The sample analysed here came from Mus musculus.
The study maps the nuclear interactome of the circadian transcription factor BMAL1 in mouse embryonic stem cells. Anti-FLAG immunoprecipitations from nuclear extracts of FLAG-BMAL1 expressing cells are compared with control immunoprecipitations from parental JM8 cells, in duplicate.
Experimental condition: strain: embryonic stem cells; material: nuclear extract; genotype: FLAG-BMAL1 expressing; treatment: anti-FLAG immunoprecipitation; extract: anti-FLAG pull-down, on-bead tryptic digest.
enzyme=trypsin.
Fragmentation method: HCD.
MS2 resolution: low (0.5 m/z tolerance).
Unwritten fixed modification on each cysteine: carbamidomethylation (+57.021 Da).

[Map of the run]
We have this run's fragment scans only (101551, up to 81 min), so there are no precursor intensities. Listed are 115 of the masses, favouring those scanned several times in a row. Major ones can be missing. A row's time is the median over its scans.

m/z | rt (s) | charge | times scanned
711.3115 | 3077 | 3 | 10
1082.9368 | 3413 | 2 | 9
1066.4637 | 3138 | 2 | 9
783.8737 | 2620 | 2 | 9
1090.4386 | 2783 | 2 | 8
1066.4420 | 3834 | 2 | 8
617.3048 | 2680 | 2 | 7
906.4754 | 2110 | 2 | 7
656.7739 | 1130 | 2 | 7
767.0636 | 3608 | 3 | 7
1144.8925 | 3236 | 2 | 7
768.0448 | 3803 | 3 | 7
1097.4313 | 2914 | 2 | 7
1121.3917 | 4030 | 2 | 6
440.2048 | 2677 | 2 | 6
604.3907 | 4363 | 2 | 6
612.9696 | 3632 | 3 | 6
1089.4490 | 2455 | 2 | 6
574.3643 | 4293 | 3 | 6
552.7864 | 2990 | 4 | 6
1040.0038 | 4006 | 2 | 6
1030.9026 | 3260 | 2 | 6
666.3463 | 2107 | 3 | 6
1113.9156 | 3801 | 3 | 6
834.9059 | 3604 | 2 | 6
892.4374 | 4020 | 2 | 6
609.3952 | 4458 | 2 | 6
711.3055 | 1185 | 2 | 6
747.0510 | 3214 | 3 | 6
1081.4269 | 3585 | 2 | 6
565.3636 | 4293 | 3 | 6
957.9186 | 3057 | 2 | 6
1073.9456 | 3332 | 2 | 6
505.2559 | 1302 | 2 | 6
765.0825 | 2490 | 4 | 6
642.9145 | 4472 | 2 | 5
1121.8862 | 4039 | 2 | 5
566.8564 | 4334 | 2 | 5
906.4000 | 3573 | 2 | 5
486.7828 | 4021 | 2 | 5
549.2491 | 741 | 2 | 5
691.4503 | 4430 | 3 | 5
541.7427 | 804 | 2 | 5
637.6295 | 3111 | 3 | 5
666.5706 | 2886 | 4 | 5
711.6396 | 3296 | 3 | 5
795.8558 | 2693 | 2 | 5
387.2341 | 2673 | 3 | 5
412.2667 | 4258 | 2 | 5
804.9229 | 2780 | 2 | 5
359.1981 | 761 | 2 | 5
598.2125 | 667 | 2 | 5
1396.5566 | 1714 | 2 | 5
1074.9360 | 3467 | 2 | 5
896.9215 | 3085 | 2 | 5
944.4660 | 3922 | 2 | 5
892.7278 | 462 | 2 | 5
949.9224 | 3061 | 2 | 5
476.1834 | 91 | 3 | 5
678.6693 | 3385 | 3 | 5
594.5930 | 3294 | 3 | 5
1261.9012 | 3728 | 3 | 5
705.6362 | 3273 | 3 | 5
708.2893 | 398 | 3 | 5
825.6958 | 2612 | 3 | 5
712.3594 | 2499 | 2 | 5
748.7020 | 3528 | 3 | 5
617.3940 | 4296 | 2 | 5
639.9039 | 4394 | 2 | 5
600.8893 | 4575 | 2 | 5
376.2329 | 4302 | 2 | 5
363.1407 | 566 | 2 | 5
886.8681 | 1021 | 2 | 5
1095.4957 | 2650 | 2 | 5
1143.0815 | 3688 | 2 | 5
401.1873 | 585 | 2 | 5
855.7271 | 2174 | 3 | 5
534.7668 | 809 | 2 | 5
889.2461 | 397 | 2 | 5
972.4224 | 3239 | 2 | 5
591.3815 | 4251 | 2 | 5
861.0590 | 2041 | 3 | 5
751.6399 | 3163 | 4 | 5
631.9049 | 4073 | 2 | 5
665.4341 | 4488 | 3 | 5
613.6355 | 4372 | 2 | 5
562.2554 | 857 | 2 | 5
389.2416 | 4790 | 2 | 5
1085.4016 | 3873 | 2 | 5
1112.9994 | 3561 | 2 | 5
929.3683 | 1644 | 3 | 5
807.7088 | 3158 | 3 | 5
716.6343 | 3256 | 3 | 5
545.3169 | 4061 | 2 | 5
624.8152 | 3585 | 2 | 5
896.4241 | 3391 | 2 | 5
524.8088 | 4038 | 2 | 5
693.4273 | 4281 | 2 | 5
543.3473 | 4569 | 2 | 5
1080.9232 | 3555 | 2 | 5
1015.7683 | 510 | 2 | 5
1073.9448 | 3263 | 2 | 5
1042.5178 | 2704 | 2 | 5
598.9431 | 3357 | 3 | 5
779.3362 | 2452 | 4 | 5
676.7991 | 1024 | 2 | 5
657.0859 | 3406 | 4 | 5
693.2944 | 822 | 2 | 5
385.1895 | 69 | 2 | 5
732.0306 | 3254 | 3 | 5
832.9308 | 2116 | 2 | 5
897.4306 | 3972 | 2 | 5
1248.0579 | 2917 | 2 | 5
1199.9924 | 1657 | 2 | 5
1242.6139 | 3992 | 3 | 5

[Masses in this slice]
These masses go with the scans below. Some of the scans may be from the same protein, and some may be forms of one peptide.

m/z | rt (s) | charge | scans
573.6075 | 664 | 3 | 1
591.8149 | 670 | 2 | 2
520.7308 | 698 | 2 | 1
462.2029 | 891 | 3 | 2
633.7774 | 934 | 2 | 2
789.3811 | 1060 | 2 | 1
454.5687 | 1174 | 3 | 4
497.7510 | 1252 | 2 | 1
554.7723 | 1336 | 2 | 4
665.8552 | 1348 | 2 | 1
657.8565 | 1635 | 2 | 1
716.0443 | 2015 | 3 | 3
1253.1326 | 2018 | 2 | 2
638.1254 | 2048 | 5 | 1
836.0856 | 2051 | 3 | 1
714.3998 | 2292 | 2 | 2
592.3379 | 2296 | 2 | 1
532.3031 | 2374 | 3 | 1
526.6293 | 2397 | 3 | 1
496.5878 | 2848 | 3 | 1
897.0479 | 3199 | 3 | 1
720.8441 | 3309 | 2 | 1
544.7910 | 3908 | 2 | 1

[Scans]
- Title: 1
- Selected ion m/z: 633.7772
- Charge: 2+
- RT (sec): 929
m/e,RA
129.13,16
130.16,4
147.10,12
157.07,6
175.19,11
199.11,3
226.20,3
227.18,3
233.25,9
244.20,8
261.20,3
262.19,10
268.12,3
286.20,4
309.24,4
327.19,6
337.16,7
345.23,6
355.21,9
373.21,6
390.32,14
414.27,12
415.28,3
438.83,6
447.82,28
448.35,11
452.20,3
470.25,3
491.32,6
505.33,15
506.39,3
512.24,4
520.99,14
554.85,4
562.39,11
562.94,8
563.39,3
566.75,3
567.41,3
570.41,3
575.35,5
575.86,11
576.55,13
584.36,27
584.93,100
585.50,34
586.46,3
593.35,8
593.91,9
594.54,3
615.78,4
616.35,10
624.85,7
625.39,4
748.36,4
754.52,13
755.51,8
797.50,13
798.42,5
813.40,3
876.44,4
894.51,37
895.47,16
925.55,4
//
Rank 1: [Gln->pyro-Glu]-QSSSPYEDKDK
Confidence: 0.99
Other contenders: n/a
Protein: Serine/arginine repetitive matrix protein 2 (Srrm2, Q8BTI8)
Peak assignments: 894.51 y7; 447.82 y7++; 895.47 y7 13C; 129.13 y1-H2O; 505.33 y4; 390.32 y3; 797.50 y6; 147.10 y1; 262.19 y2; 616.35 y5-H2O or b6-NH3; 355.21 b4-H2O; 244.20 y2-H2O; 624.85 p-H2O++; 491.32 y8++; 373.21 b4; 345.23 a4; 798.42 y6 13C; 876.44 y7-H2O; 286.20 b3; 506.39 y4 13C; 452.20 b5-H2O; 199.11 b2; 268.12 b3-H2O; 470.25 b5

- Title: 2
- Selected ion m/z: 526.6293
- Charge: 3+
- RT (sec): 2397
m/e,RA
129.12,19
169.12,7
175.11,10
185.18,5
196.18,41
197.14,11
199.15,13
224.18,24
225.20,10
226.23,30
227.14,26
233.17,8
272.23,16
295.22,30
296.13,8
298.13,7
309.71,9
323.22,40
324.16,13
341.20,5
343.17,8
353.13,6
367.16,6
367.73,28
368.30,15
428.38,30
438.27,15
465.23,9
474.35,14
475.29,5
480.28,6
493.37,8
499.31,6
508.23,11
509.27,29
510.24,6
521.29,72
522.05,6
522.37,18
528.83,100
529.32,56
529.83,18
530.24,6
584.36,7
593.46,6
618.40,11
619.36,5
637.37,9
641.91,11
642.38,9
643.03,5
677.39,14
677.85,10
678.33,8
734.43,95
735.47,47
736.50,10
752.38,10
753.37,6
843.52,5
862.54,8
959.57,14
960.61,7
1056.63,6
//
Rank 1: [Gln->pyro-Glu]-QIAPEPPKPYSLVR
Confidence: 0.99
Other contenders: n/a
Protein: Serine/arginine repetitive matrix protein 2 (Srrm2, Q8BTI8)
Peak assignments: 528.83 y9++; 734.43 y6; 735.47 y6 13C; 428.38 y11+++; 367.73 y6++; 677.39 y12++; 474.35 y4; 959.57 y8; 641.91 y11++; 175.11 y1; 637.37 y5; 862.54 y7; 960.61 y8 13C; 584.36 y10-H2O++; 1056.63 y9; 593.46 y10++; 480.28 y8++; 353.13 y9+++; 475.29 y4 13C

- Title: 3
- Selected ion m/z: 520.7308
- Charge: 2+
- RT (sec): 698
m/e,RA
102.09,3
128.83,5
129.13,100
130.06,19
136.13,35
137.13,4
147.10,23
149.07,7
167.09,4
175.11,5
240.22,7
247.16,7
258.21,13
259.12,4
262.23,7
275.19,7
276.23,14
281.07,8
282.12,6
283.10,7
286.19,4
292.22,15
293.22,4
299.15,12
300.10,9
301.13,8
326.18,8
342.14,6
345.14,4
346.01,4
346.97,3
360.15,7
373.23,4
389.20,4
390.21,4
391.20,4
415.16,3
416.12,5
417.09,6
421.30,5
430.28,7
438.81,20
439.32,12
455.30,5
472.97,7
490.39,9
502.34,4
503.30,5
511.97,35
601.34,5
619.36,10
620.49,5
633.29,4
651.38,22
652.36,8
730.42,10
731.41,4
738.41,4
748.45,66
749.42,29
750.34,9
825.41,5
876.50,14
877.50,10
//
Rank 1: QSSSPYEDK
Confidence: 0.98
Other contenders: n/a
Protein: Serine/arginine repetitive matrix protein 2 (Srrm2, Q8BTI8)
Peak assignments: 129.13 y1-H2O; 136.13 Y immonium; 511.97 p-H2O++; 147.10 y1; 651.38 y5; 876.50 b8-H2O; 877.50 b8-H2O 13C; 652.36 y5 13C; 262.23 y2; 275.19 a3; 825.41 y7; 391.20 y3; 738.41 y6; 286.19 b3-NH3

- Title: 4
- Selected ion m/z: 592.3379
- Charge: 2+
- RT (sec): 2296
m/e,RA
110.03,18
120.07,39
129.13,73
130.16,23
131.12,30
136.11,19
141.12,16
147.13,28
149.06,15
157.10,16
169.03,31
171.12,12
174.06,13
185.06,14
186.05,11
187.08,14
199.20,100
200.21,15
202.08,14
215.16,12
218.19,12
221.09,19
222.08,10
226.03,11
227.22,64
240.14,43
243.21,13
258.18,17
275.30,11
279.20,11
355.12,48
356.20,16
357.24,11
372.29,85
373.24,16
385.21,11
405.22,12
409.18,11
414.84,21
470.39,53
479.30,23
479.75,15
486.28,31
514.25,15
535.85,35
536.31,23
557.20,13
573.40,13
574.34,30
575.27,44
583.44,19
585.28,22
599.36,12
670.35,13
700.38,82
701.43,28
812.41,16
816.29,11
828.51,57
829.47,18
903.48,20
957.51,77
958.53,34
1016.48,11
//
Rank 1: LLEKDVNPGAK
Confidence: 0.99
Other contenders: n/a
Protein: Serine/arginine repetitive matrix protein 2 (Srrm2, Q8BTI8)
Peak assignments: 199.20 a2; 372.29 y4; 700.38 y7; 957.51 y9; 129.13 y1-H2O; 227.22 b2; 828.51 y8; 535.85 y10++; 958.53 y9 13C; 486.28 y5; 147.13 y1; 701.43 y7 13C; 479.30 y9++; 585.28 y6; 414.84 y8++; 583.44 p-H2O++; 829.47 y8 13C; 258.18 y3-NH3; 812.41 b7; 356.20 b3; 373.24 y4 13C; 218.19 y2; 599.36 b5; 275.30 y3

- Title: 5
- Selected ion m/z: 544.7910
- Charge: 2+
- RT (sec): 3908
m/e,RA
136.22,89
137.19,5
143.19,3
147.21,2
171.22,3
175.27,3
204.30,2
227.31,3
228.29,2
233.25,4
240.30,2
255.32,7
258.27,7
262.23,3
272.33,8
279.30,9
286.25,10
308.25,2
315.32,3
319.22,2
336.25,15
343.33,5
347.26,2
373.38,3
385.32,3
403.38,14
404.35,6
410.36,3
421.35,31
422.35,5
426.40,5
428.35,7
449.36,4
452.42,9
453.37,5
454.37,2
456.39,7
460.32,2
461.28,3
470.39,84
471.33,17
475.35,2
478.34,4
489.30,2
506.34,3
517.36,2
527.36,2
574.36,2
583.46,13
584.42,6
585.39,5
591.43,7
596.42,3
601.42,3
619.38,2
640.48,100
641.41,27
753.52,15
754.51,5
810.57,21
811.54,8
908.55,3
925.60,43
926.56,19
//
Rank 1: YN[Deamidated]GIGLPTPR
Confidence: 0.99
Other contenders: n/a
Protein: Serine/arginine repetitive matrix protein 2 (Srrm2, Q8BTI8)
Peak assignments: 640.48 y6; 470.39 y4; 925.60 y9; 421.35 a4; 641.41 y6 13C; 810.57 y8; 926.56 y9 13C; 471.33 y4 13C; 753.52 y7; 336.25 b3; 583.46 y5; 452.42 y4-H2O; 279.30 b2; 272.33 y2; 811.54 y8 13C; 591.43 a6; 255.32 y2-NH3; 584.42 y5 13C; 754.51 y7 13C; 449.36 b4; 478.34 a5; 601.42 b6-H2O; 262.23 b2-NH3; 373.38 y3; 506.34 b5; 175.27 y1; 908.55 y9-NH3; 319.22 b3-NH3; 489.30 b5-NH3; 308.25 a3; 619.38 b6

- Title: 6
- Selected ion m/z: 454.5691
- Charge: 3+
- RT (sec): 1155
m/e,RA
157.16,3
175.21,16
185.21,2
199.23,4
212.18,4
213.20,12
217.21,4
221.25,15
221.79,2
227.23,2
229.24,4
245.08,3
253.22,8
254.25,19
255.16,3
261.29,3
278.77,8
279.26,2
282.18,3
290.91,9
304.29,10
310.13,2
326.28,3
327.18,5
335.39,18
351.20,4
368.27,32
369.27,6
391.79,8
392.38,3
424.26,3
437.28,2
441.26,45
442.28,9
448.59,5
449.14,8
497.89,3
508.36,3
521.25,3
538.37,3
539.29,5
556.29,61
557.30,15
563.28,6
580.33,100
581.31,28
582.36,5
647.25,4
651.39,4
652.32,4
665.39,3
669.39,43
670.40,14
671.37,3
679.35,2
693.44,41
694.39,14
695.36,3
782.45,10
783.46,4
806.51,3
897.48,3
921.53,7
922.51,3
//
Rank 1: RPNPDILDHER
Confidence: 0.99
Other contenders: n/a
Protein: Serine/arginine repetitive matrix protein 2 (Srrm2, Q8BTI8)
Peak assignments: 580.33 b5; 556.29 y4; 441.26 y3; 669.39 y5; 693.44 b6; 368.27 b3; 581.31 b5 13C; 254.25 b2; 335.39 y5++; 175.21 y1; 557.30 y4 13C; 221.25 y3++; 694.39 b6 13C; 670.40 y5 13C; 304.29 y2; 782.45 y6; 290.91 b5++; 442.28 y3 13C; 278.77 y4++; 391.79 y6++; 921.53 b8; 369.27 b3 13C; 539.29 y4-NH3; 651.39 y5-H2O; 783.46 y6 13C; 351.20 b3-NH3; 538.37 y4-H2O; 157.16 y1-H2O; 897.48 y7; 497.89 y8++; 922.51 b8 13C; 806.51 b7; 424.26 y3-NH3

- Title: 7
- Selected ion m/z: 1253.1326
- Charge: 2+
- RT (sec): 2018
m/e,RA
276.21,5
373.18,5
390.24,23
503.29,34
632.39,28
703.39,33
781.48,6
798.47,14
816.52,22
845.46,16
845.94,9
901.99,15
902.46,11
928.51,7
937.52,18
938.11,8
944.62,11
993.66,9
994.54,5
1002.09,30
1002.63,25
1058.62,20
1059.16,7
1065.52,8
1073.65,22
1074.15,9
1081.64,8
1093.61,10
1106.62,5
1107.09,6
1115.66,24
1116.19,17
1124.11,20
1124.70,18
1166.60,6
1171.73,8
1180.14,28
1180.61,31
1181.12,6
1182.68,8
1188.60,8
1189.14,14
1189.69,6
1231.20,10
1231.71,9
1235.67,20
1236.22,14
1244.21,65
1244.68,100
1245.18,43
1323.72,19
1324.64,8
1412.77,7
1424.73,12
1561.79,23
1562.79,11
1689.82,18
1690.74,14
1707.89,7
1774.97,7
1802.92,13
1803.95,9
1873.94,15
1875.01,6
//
Rank 1: EETPGQRPVVTETHQLAELNEK
Confidence: 0.99
Other contenders: n/a
Protein: Serine/arginine repetitive matrix protein 2 (Srrm2, Q8BTI8)
Peak assignments: 1244.21 p-H2O++; 503.29 y4; 703.39 y6; 1002.09 b18++; 632.39 y5; 1561.79 b14; 390.24 y3; 816.52 y7; 1073.65 y19++; 1058.62 b19++; 1124.11 y20++; 1323.72 b12; 937.52 b17++; 1689.82 b15; 845.46 b15++ or y15-H2O++; 1873.94 b17; 901.99 b16++; 798.47 b7 or y7-H2O; 1690.74 b15 13C; 1802.92 b16; 1424.73 b13; 944.62 y8; 1562.79 b14 13C; 1093.61 b10; 1803.95 b16 13C; 1188.60 y21++; 1182.68 y10; 1324.64 b12 13C; 1065.52 a10; 1081.64 y9; 928.51 b17-H2O++; 1412.77 y12; 1774.97 a16; 1707.89 y15; 1875.01 b17 13C; 1166.60 a11; 373.18 y3-NH3; 994.54 b9; 1106.62 b20-H2O++; 276.21 y2

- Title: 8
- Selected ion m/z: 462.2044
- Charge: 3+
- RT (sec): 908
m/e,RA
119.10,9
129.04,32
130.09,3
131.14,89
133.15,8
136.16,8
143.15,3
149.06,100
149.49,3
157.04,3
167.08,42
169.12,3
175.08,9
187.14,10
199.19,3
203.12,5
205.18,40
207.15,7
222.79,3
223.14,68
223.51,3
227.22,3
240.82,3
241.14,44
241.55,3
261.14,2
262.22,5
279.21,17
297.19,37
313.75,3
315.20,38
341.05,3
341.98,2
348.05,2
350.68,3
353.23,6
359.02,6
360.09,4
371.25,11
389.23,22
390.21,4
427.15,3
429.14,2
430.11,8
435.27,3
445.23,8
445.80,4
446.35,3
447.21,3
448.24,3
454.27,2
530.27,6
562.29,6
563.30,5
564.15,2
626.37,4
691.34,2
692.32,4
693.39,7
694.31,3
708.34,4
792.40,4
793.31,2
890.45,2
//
Rank 1: unidentified

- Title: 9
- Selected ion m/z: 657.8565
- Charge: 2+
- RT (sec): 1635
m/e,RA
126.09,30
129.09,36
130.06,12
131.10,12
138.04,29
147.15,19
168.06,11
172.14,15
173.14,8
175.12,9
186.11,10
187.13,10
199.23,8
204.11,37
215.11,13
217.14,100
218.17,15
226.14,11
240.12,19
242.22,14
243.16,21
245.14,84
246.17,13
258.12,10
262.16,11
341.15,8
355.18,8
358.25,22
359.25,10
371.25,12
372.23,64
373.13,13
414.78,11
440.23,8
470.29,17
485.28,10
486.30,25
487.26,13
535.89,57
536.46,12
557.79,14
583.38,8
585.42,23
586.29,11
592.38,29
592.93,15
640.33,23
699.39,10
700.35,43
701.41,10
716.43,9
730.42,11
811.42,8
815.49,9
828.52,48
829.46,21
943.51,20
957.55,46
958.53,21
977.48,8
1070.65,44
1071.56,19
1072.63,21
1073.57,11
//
Against scan 4, this peptide measures about 131.04 Da heavier. The peaks in common include that scan's y4, y5, y6, y7, y8, y8++, y9 and y10++. Moved by the same mass: that scan's b2 to 358.25 (b3 here), b3 to 487.26 (b4 here), b5 to 730.42 (b6 here), b7 to 943.51 (b8 here).
Rank 1: MLLEKDVNPGAK
Confidence: 0.99
Other contenders: n/a
Protein: Serine/arginine repetitive matrix protein 2 (Srrm2, Q8BTI8)
Peak assignments: 217.14 a2; 245.14 b2; 372.23 y4; 535.89 y10++; 828.52 y8; 957.55 y9; 1070.65 y10; 700.35 y7; 129.09 y1-H2O; 592.38 y11++; 486.30 y5; 585.42 y6; 358.25 b3; 958.53 y9 13C; 943.51 b8; 1071.56 y10 13C; 147.15 y1; 470.29 b4-NH3 or y9-H2O++; 218.17 y2; 373.13 y4 13C; 487.26 b4; 730.42 b6; 414.78 y8++; 586.29 y6 13C; 701.41 y7 13C

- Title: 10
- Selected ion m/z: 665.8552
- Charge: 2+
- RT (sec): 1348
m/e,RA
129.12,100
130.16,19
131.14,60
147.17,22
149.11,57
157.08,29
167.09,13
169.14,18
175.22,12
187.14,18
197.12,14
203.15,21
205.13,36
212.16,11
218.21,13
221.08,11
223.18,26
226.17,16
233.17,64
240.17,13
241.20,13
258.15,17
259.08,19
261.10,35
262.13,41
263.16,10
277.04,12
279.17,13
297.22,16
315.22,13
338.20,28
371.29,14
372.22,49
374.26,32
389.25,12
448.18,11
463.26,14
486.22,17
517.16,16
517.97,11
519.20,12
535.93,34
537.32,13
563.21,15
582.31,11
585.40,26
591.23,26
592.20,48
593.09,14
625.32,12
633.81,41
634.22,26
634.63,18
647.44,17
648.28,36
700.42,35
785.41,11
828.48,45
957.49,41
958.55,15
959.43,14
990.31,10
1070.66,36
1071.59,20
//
Compared with scan 9, the neutral mass is about 16.00 Da heavier. Recurring here: scan 9's y4, y5, y6, y7, y8, y9, y10 and y10++. Shifted by that mass: that scan's b2 to 261.10, b3 to 374.26.
Rank 1: M[Oxidation]LLEKDVNPGAK
Confidence: 0.99
Other contenders: n/a
Protein: Serine/arginine repetitive matrix protein 2 (Srrm2, Q8BTI8)
Peak assignments: 129.12 y1-H2O; 233.17 a2; 372.22 y4; 828.48 y8; 957.49 y9; 1070.66 y10; 261.10 b2; 700.42 y7; 535.93 y10++; 374.26 b3; 585.40 y6; 147.17 y1; 1071.59 y10 13C; 486.22 y5; 258.15 y3-NH3; 958.55 y9 13C; 218.21 y2

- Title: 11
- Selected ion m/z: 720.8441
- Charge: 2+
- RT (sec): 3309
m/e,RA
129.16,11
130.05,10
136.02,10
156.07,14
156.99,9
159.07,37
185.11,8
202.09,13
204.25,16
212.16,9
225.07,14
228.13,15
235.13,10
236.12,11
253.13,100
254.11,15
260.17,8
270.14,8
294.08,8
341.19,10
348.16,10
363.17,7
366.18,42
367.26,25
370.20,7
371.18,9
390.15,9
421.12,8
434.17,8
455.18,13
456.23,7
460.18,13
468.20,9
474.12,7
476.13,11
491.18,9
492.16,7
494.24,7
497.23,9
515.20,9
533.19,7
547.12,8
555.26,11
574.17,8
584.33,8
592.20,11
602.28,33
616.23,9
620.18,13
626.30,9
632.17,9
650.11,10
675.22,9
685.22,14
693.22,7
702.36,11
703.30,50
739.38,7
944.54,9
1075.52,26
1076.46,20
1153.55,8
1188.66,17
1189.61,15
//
Rank 1: DHIMEIFSTYGK
Confidence: 0.99
Other contenders: n/a
Protein: RNA-binding protein with serine-rich domain 1 (Rnps1, Q99M28)
Peak assignments: 253.13 b2; 366.18 b3; 1075.52 y9; 367.26 y3; 1076.46 y9 13C; 1188.66 y10; 204.25 y2; 1189.61 y10 13C; 225.07 a2; 702.36 y6; 129.16 y1-H2O; 555.26 y5; 235.13 b2-H2O; 348.16 b3-H2O; 136.02 Y immonium; 944.54 y8; 626.30 b5; 468.20 y4; 497.23 b4; 739.38 b6; 370.20 b6++

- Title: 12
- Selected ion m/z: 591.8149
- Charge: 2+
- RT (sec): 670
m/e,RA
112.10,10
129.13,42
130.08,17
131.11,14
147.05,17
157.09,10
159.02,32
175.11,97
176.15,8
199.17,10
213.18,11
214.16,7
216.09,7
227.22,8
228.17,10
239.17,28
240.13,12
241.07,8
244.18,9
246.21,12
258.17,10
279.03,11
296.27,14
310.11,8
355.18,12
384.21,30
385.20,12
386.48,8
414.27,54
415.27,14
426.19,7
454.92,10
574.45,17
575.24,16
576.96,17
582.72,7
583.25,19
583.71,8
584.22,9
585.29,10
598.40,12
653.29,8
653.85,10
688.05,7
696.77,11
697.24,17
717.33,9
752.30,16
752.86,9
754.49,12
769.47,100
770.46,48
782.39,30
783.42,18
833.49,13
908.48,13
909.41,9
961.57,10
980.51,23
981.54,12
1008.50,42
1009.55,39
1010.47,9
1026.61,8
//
Rank 1: SAVRPSPSPER
Confidence: 0.99
Other contenders: n/a
Protein: Serine/arginine repetitive matrix protein 2 (Srrm2, Q8BTI8)
Peak assignments: 769.47 y7; 175.11 y1; 414.27 b4; 770.46 y7 13C; 1008.50 b10; 159.02 b2; 782.39 b8; 384.21 y3-NH3; 980.51 a10; 783.42 b8 13C; 415.27 b4 13C; 908.48 y8-NH3; 598.40 b6; 585.29 y5; 258.17 b3; 157.09 y1-H2O; 909.41 y8-NH3 13C; 582.72 p-H2O++

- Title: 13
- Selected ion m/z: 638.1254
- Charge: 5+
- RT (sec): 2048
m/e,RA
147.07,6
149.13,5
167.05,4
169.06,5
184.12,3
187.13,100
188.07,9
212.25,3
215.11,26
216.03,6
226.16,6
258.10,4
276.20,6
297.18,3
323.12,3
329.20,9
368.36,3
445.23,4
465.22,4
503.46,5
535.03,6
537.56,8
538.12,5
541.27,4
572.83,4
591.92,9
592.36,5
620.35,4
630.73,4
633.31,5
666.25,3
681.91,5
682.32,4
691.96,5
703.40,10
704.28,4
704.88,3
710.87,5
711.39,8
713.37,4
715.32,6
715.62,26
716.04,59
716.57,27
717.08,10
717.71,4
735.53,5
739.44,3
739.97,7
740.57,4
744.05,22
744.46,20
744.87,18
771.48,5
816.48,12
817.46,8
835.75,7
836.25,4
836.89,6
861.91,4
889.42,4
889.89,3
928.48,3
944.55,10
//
Compared with scan 7, this peptide measures about 681.34 Da heavier. The peaks in common include scan 7's y2, y4, y6, y7 and y8.
Rank 1: DVNPGAKEETPGQRPVVTETHQLAELNEK
Confidence: 0.99
Other contenders: n/a
Protein: Serine/arginine repetitive matrix protein 2 (Srrm2, Q8BTI8)
Peak assignments: 187.13 a2; 716.04 y19+++; 215.11 b2; 744.05 y20-H2O+++ or y20-NH3+++; 816.48 y7; 703.40 y6; 944.55 y8; 591.92 y10++; 329.20 b3; 817.46 y7 13C; 147.07 y1; 276.20 y2; 503.46 y4; 682.32 b7; 740.57 b14++; 704.28 y6 13C; 465.22 b5-H2O

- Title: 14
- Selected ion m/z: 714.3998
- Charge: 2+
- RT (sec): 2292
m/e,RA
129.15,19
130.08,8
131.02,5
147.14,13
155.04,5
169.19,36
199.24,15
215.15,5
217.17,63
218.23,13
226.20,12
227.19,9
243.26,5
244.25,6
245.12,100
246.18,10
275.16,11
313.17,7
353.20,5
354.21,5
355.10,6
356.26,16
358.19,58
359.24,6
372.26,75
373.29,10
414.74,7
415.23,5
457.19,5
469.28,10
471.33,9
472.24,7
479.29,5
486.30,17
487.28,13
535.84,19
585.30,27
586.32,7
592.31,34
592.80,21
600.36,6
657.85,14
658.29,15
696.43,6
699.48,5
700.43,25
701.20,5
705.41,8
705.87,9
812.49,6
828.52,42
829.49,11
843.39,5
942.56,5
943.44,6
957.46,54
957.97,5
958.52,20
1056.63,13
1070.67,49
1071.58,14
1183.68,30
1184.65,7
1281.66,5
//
Relative to scan 9, this peptide measures about 113.09 Da heavier. Shared peaks include scan 9's y6, y7, y8, y8++, y9, y10, y10++ and y11++. Moved by the same mass: that scan's b2 to 358.19 (b3 here), b3 to 471.33 (b4 here), b4 to 600.36 (b5 here), b6 to 843.39 (b7 here), b8 to 1056.63 (b9 here).
Rank 1: LMLLEKDVNPGAK
Confidence: 0.99
Other contenders: n/a
Protein: Serine/arginine repetitive matrix protein 2 (Srrm2, Q8BTI8)
Peak assignments: 245.12 b2; 372.26 y4; 217.17 a2; 358.19 b3; 957.46 y9; 1070.67 y10; 828.52 y8; 592.31 y11++; 1183.68 y11; 585.30 y6; 700.43 y7; 535.84 y10++; 129.15 y1-H2O; 486.30 y5; 1071.58 y10 13C; 657.85 y12++; 1056.63 b9; 147.14 y1; 275.16 y3; 829.49 y8 13C; 373.29 y4 13C; 469.28 y5-NH3; 471.33 b4; 705.41 p-H2O++; 586.32 y6 13C; 1184.65 y11 13C; 414.74 y8++; 359.24 b3 13C; 600.36 b5; 1281.66 b12; 354.21 y4-H2O; 479.29 y9++; 942.56 b8; 843.39 b7

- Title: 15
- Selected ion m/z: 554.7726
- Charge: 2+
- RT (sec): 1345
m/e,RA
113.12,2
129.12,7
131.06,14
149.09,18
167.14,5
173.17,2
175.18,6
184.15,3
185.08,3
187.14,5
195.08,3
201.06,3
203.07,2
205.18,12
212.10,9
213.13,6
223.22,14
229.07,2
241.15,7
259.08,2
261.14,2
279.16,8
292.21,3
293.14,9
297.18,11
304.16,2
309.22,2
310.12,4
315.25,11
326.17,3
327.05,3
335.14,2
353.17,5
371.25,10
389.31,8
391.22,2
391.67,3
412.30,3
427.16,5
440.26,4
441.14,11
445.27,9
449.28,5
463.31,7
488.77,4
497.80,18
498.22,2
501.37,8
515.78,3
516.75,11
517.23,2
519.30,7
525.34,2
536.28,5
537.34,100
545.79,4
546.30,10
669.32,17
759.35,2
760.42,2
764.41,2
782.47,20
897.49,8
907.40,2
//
Compared with scan 6, the neutral mass is about 253.15 Da lighter. The peaks in common include that scan's y2, y3, y5, y5++, y6, y6++, y7 and y8++. Shifted by that mass: scan 6's b6 to 440.26 (b4 here).
Rank 1: NPDILDHER
Confidence: 0.99
Other contenders: n/a
Protein: Serine/arginine repetitive matrix protein 2 (Srrm2, Q8BTI8)
Peak assignments: 782.47 y6; 497.80 y8++; 669.32 y5; 441.14 y3; 212.10 b2; 897.49 y7; 175.18 y1; 536.28 b5-NH3; 449.28 y7++; 440.26 b4; 545.79 p-H2O++; 310.12 b3-NH3; 195.08 b2-NH3; 184.15 a2; 391.67 y6++; 335.14 y5++; 304.16 y2; 764.41 y6-H2O

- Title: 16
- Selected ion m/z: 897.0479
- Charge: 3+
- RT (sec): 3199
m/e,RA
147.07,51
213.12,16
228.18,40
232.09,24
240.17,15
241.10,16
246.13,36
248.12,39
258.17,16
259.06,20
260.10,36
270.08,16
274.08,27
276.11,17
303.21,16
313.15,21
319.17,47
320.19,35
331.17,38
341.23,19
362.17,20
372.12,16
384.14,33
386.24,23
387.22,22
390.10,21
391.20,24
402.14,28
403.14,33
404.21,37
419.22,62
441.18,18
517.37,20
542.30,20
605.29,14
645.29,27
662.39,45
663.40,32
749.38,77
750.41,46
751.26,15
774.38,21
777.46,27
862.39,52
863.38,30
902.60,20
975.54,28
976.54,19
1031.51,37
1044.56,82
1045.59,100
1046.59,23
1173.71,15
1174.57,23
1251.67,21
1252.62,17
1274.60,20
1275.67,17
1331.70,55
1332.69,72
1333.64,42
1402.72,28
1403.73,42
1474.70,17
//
Rank 1: CLELEEMM[Oxidation]EEQGYEEQQIQEK
Confidence: 0.50
Other contenders: CLELEEM[Oxidation]MEEQGYEEQQIQEK, 0.50
Same sequence; the site is what is uncertain.
Protein: Serine/arginine repetitive matrix protein 2 (Srrm2, Q8BTI8)
Peak assignments for the first candidate: 147.07 y1; 1031.51 y8; 404.21 y3; 246.13 a2; 403.14 b3; 274.08 b2; 645.29 y5 or b5; 386.24 y3-H2O; 774.38 b6; 1251.67 y10; 517.37 y4; 902.60 y7; 276.11 y2; 1252.62 y10 13C; 258.17 y2-H2O

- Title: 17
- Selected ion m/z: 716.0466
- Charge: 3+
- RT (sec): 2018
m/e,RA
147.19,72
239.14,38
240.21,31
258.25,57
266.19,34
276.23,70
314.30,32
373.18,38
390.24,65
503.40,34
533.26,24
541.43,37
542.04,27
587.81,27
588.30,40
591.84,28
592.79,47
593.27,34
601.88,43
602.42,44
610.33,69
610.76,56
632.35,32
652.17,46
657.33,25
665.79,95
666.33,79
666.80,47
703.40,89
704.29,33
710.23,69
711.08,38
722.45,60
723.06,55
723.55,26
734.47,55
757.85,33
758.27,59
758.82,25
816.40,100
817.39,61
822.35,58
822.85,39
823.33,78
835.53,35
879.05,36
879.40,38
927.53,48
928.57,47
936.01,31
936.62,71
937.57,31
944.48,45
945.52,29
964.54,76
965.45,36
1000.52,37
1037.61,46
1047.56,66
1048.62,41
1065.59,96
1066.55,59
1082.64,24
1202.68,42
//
Compared with scan 7, the neutral mass is about 359.13 Da lighter. Recurring here: that scan's y2, y3, y4, y5, y6, y7 and y8. Shifted by that mass, divided by the ion's charge: scan 7's b10 to 734.47 (b7 here), b12 to 964.54 (b9 here), b13 to 1065.59 (b10 here), b14 to 1202.68 (b11 here), b16++ to 722.45 (b13++ here).
Rank 1: PGQRPVVTETHQLAELNEK
Confidence: 0.99
Other contenders: n/a
Protein: Serine/arginine repetitive matrix protein 2 (Srrm2, Q8BTI8)
Peak assignments: 816.40 y7; 1065.59 b10; 665.79 b12++; 703.40 y6; 964.54 b9; 147.19 y1; 276.23 y2; 710.23 p-H2O+++; 390.24 y3; 817.39 y7 13C; 722.45 b13++; 1066.55 b10 13C; 758.27 b14++; 822.35 b15++; 734.47 b7; 944.48 y8; 601.88 b11++; 1202.68 b11; 1000.52 b18++; 541.43 y9++; 965.45 b9 13C; 879.05 b16++; 835.53 b8; 503.40 y4; 704.29 y6 13C; 632.35 y5; 936.01 b17++; 945.52 y8 13C; 591.84 y10++; 657.33 b12-NH3++ or b12-H2O++; 533.26 b10++

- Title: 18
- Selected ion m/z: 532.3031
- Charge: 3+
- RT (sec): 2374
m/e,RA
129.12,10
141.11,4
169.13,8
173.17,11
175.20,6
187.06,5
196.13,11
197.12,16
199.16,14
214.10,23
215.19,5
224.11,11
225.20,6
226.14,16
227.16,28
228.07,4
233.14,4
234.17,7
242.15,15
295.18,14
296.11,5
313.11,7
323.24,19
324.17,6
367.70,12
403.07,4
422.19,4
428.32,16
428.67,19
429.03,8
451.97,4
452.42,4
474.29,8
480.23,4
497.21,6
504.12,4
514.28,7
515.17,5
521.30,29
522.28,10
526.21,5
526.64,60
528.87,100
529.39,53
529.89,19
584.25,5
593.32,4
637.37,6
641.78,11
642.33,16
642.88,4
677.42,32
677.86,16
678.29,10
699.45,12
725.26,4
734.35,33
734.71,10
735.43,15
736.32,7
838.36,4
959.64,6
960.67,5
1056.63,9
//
Relative to scan 2, this peptide measures about 17.02 Da heavier. Recurring here: scan 2's y6, y8, y9, y9++, y10++, y11++, y11+++ and y12++.
Rank 1: QIAPEPPKPYSLVR
Confidence: 0.99
Other contenders: n/a
Protein: Serine/arginine repetitive matrix protein 2 (Srrm2, Q8BTI8)
Peak assignments: 528.87 y9++; 526.64 p-H2O+++; 734.35 y6; 677.42 y12++; 521.30 b5-H2O; 214.10 a2; 428.32 y11+++; 642.33 y11++; 242.15 b2; 295.18 b3-H2O; 224.11 b2-H2O; 1056.63 y9; 474.29 y4; 313.11 b3; 959.64 y8; 637.37 y5; 175.20 y1; 593.32 y10++

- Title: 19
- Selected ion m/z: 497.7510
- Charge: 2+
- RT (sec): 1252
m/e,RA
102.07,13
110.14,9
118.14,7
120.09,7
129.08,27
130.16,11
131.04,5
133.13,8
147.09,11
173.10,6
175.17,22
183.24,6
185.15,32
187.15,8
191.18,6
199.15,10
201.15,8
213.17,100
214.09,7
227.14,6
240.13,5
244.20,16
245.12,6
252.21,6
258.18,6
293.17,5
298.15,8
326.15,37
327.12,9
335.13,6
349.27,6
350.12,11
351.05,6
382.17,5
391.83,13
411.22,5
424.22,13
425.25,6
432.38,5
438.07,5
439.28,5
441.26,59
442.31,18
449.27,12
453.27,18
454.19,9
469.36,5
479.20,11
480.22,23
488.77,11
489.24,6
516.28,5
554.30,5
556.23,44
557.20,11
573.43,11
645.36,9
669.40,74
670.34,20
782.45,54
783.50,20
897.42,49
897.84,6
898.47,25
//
Relative to scan 15, this peptide measures about 114.04 Da lighter. Shared peaks include that scan's y1, y3, y5, y6, y6++, y7 and y7++. Moved by the same mass: scan 15's b4 to 326.15 (b3 here).
Rank 1: PDILDHER
Confidence: 0.99
Other contenders: n/a
Protein: Serine/arginine repetitive matrix protein 2 (Srrm2, Q8BTI8)
Peak assignments: 213.17 b2; 669.40 y5; 441.26 y3; 782.45 y6; 897.42 y7; 556.23 y4; 326.15 b3; 185.15 a2; 175.17 y1; 783.50 y6 13C; 670.34 y5 13C; 442.31 y3 13C; 391.83 y6++; 424.22 y3-NH3; 449.27 y7++; 488.77 p-H2O++; 557.20 y4 13C; 110.14 H immonium; 298.15 a3; 554.30 b5; 439.28 b4

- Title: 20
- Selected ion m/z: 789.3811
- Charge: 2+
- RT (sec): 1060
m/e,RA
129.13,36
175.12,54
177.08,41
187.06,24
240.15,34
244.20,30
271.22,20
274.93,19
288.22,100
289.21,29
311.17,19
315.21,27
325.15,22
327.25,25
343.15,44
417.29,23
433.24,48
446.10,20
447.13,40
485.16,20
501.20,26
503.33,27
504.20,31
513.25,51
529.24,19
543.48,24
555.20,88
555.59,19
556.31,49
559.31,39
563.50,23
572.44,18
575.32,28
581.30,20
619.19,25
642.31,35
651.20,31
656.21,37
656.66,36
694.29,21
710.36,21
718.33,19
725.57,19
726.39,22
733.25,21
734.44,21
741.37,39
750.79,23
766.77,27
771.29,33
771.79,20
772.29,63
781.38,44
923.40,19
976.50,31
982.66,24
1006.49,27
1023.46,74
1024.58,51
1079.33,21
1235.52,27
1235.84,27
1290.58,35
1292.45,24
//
Rank 1: GERPDYKGEEELR
Confidence: 0.99
Other contenders: n/a
Protein: Serine/arginine repetitive matrix protein 2 (Srrm2, Q8BTI8)
Peak assignments: 288.22 y2; 555.20 b5; 1023.46 y8; 175.12 y1; 1024.58 y8 13C; 343.15 b3; 1290.58 b11; 1006.49 y8-NH3; 315.21 a3; 1235.52 y10; 187.06 b2; 417.29 y3; 325.15 b3-H2O; 581.30 b10++; 271.22 y2-NH3; 529.24 y4-NH3; 718.33 b6

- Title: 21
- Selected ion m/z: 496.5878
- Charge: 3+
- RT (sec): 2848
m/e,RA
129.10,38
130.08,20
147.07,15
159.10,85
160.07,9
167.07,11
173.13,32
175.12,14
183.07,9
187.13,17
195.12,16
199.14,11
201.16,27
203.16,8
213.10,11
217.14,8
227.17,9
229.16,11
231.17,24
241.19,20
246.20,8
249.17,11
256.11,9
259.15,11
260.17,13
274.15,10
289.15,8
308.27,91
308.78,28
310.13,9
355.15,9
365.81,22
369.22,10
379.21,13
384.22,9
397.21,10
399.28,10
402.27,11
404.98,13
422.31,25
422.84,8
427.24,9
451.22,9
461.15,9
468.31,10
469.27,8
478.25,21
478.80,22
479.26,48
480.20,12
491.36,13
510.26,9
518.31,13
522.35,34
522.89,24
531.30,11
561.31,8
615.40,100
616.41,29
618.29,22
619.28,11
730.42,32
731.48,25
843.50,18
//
Rank 1: EEWSLLDPSQKR
Confidence: 0.99
Other contenders: n/a
Protein: Zinc finger protein 936 (Zfp936, Q3ULA8)
Peak assignments: 615.40 y5; 308.27 y5++; 159.10 W immonium; 479.26 y8++; 522.35 y9++; 730.42 y6; 616.41 y5 13C; 422.31 y7++; 231.17 a2; 365.81 y6++; 843.50 y7; 175.12 y1; 518.31 y4; 259.15 b2

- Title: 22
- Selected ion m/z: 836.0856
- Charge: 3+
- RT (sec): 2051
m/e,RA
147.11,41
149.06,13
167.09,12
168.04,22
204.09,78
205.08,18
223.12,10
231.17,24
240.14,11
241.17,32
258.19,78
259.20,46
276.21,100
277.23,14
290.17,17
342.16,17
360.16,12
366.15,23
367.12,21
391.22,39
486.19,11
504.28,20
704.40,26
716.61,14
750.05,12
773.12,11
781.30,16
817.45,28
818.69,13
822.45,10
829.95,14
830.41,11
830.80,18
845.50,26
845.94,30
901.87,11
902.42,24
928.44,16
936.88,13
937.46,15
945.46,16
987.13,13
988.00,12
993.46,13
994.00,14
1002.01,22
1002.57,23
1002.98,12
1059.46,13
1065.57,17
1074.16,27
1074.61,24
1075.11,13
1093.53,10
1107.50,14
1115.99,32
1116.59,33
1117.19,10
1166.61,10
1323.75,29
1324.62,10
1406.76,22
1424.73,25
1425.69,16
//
Compared with scan 7, this peptide measures about 0.98 Da heavier. Recurring here: that scan's b10, b12, b13, b16++, b17++, b18++ and y2.
Rank 1: EETPGQRPVVTETHQLAELN[Deamidated]EK
Confidence: 0.99
Other contenders: n/a
Protein: Serine/arginine repetitive matrix protein 2 (Srrm2, Q8BTI8)
Peak assignments: 276.21 y2; 147.11 y1; 391.22 y3; 1115.99 b20++; 241.17 b2-H2O; 1323.75 b12; 817.45 y7; 1074.16 y19++; 845.50 b15++; 704.40 y6; 1424.73 b13; 231.17 a2; 1406.76 b13-H2O; 1002.01 b18++; 504.28 y4; 342.16 b3-H2O; 781.30 b14++ or b7-NH3; 945.46 y8; 928.44 y8-NH3 or b17-H2O++; 1425.69 b13 13C; 937.46 b17++; 716.61 y19+++; 360.16 b3; 830.41 p-H2O+++; 901.87 b16++; 1324.62 b12 13C; 1093.53 b10; 1166.61 y10-NH3

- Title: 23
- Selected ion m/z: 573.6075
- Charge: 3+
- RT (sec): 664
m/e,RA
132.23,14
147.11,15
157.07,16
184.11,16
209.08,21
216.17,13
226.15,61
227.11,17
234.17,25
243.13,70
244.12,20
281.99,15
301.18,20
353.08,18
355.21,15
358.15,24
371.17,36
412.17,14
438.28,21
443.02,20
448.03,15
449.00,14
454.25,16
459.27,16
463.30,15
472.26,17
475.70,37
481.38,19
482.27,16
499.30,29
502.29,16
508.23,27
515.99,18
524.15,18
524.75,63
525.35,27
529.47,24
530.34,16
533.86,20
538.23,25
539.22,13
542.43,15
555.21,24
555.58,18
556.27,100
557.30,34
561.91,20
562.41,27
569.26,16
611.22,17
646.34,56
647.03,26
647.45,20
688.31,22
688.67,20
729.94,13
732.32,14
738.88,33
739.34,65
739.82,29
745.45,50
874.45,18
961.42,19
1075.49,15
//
Rank 1: NQTGDKNSEVFQHSK
Confidence: 0.99
Other contenders: n/a
Protein: Zinc finger protein 936 (Zfp936, Q3ULA8)
Peak assignments: 243.13 b2; 739.34 y13++; 226.15 b2-NH3; 646.34 y5; 745.45 y6; 371.17 y3; 499.30 y4; 538.23 y9++; 234.17 y2; 688.31 y12++; 481.38 y8++; 961.42 y8; 874.45 y7; 147.11 y1; 1075.49 y9; 216.17 y2-H2O

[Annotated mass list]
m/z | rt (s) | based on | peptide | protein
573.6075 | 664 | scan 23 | NQTGDKNSEVFQHSK | Zfp936
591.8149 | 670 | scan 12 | SAVRPSPSPER | Srrm2
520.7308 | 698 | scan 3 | QSSSPYEDK | Srrm2
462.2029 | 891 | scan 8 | no label | -
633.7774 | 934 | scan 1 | [Gln->pyro-Glu]-QSSSPYEDKDK | Srrm2
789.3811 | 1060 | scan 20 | GERPDYKGEEELR | Srrm2
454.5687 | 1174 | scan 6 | RPNPDILDHER | Srrm2
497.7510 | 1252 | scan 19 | PDILDHER | Srrm2
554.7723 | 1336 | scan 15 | NPDILDHER | Srrm2
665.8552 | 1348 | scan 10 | M[Oxidation]LLEKDVNPGAK | Srrm2
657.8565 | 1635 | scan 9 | MLLEKDVNPGAK | Srrm2
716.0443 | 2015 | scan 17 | PGQRPVVTETHQLAELNEK | Srrm2
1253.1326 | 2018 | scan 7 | EETPGQRPVVTETHQLAELNEK | Srrm2
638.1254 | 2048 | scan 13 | DVNPGAKEETPGQRPVVTETHQLAELNEK | Srrm2
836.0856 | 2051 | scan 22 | EETPGQRPVVTETHQLAELN[Deamidated]EK | Srrm2
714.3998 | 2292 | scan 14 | LMLLEKDVNPGAK | Srrm2
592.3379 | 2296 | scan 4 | LLEKDVNPGAK | Srrm2
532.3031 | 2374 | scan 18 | QIAPEPPKPYSLVR | Srrm2
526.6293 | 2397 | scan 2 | [Gln->pyro-Glu]-QIAPEPPKPYSLVR | Srrm2
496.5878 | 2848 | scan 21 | EEWSLLDPSQKR | Zfp936
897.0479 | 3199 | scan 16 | CLELEEMM[Oxidation]EEQGYEEQQIQEK (site uncertain) | Srrm2
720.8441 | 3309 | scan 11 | DHIMEIFSTYGK | Rnps1
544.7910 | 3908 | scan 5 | YN[Deamidated]GIGLPTPR | Srrm2

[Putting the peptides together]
- Scans 1, 2, 3, 4, 5, 6, 7, 9, 10, 12, 13, 14, 15, 16, 17, 18, 19, 20 and 22: 16 peptides of Serine/arginine repetitive matrix protein 2 (Srrm2, Q8BTI8). These scans cover residues 2-11, 31-43, 52-62, 70-90, 96-130, 162-175, 330-340 and 344-354 of its 2703 residues.
- Scans 21 and 23: 2 peptides of Zinc finger protein 936 (Zfp936, Q3ULA8). These scans cover residues 16-27 and 96-110 of its 456 residues.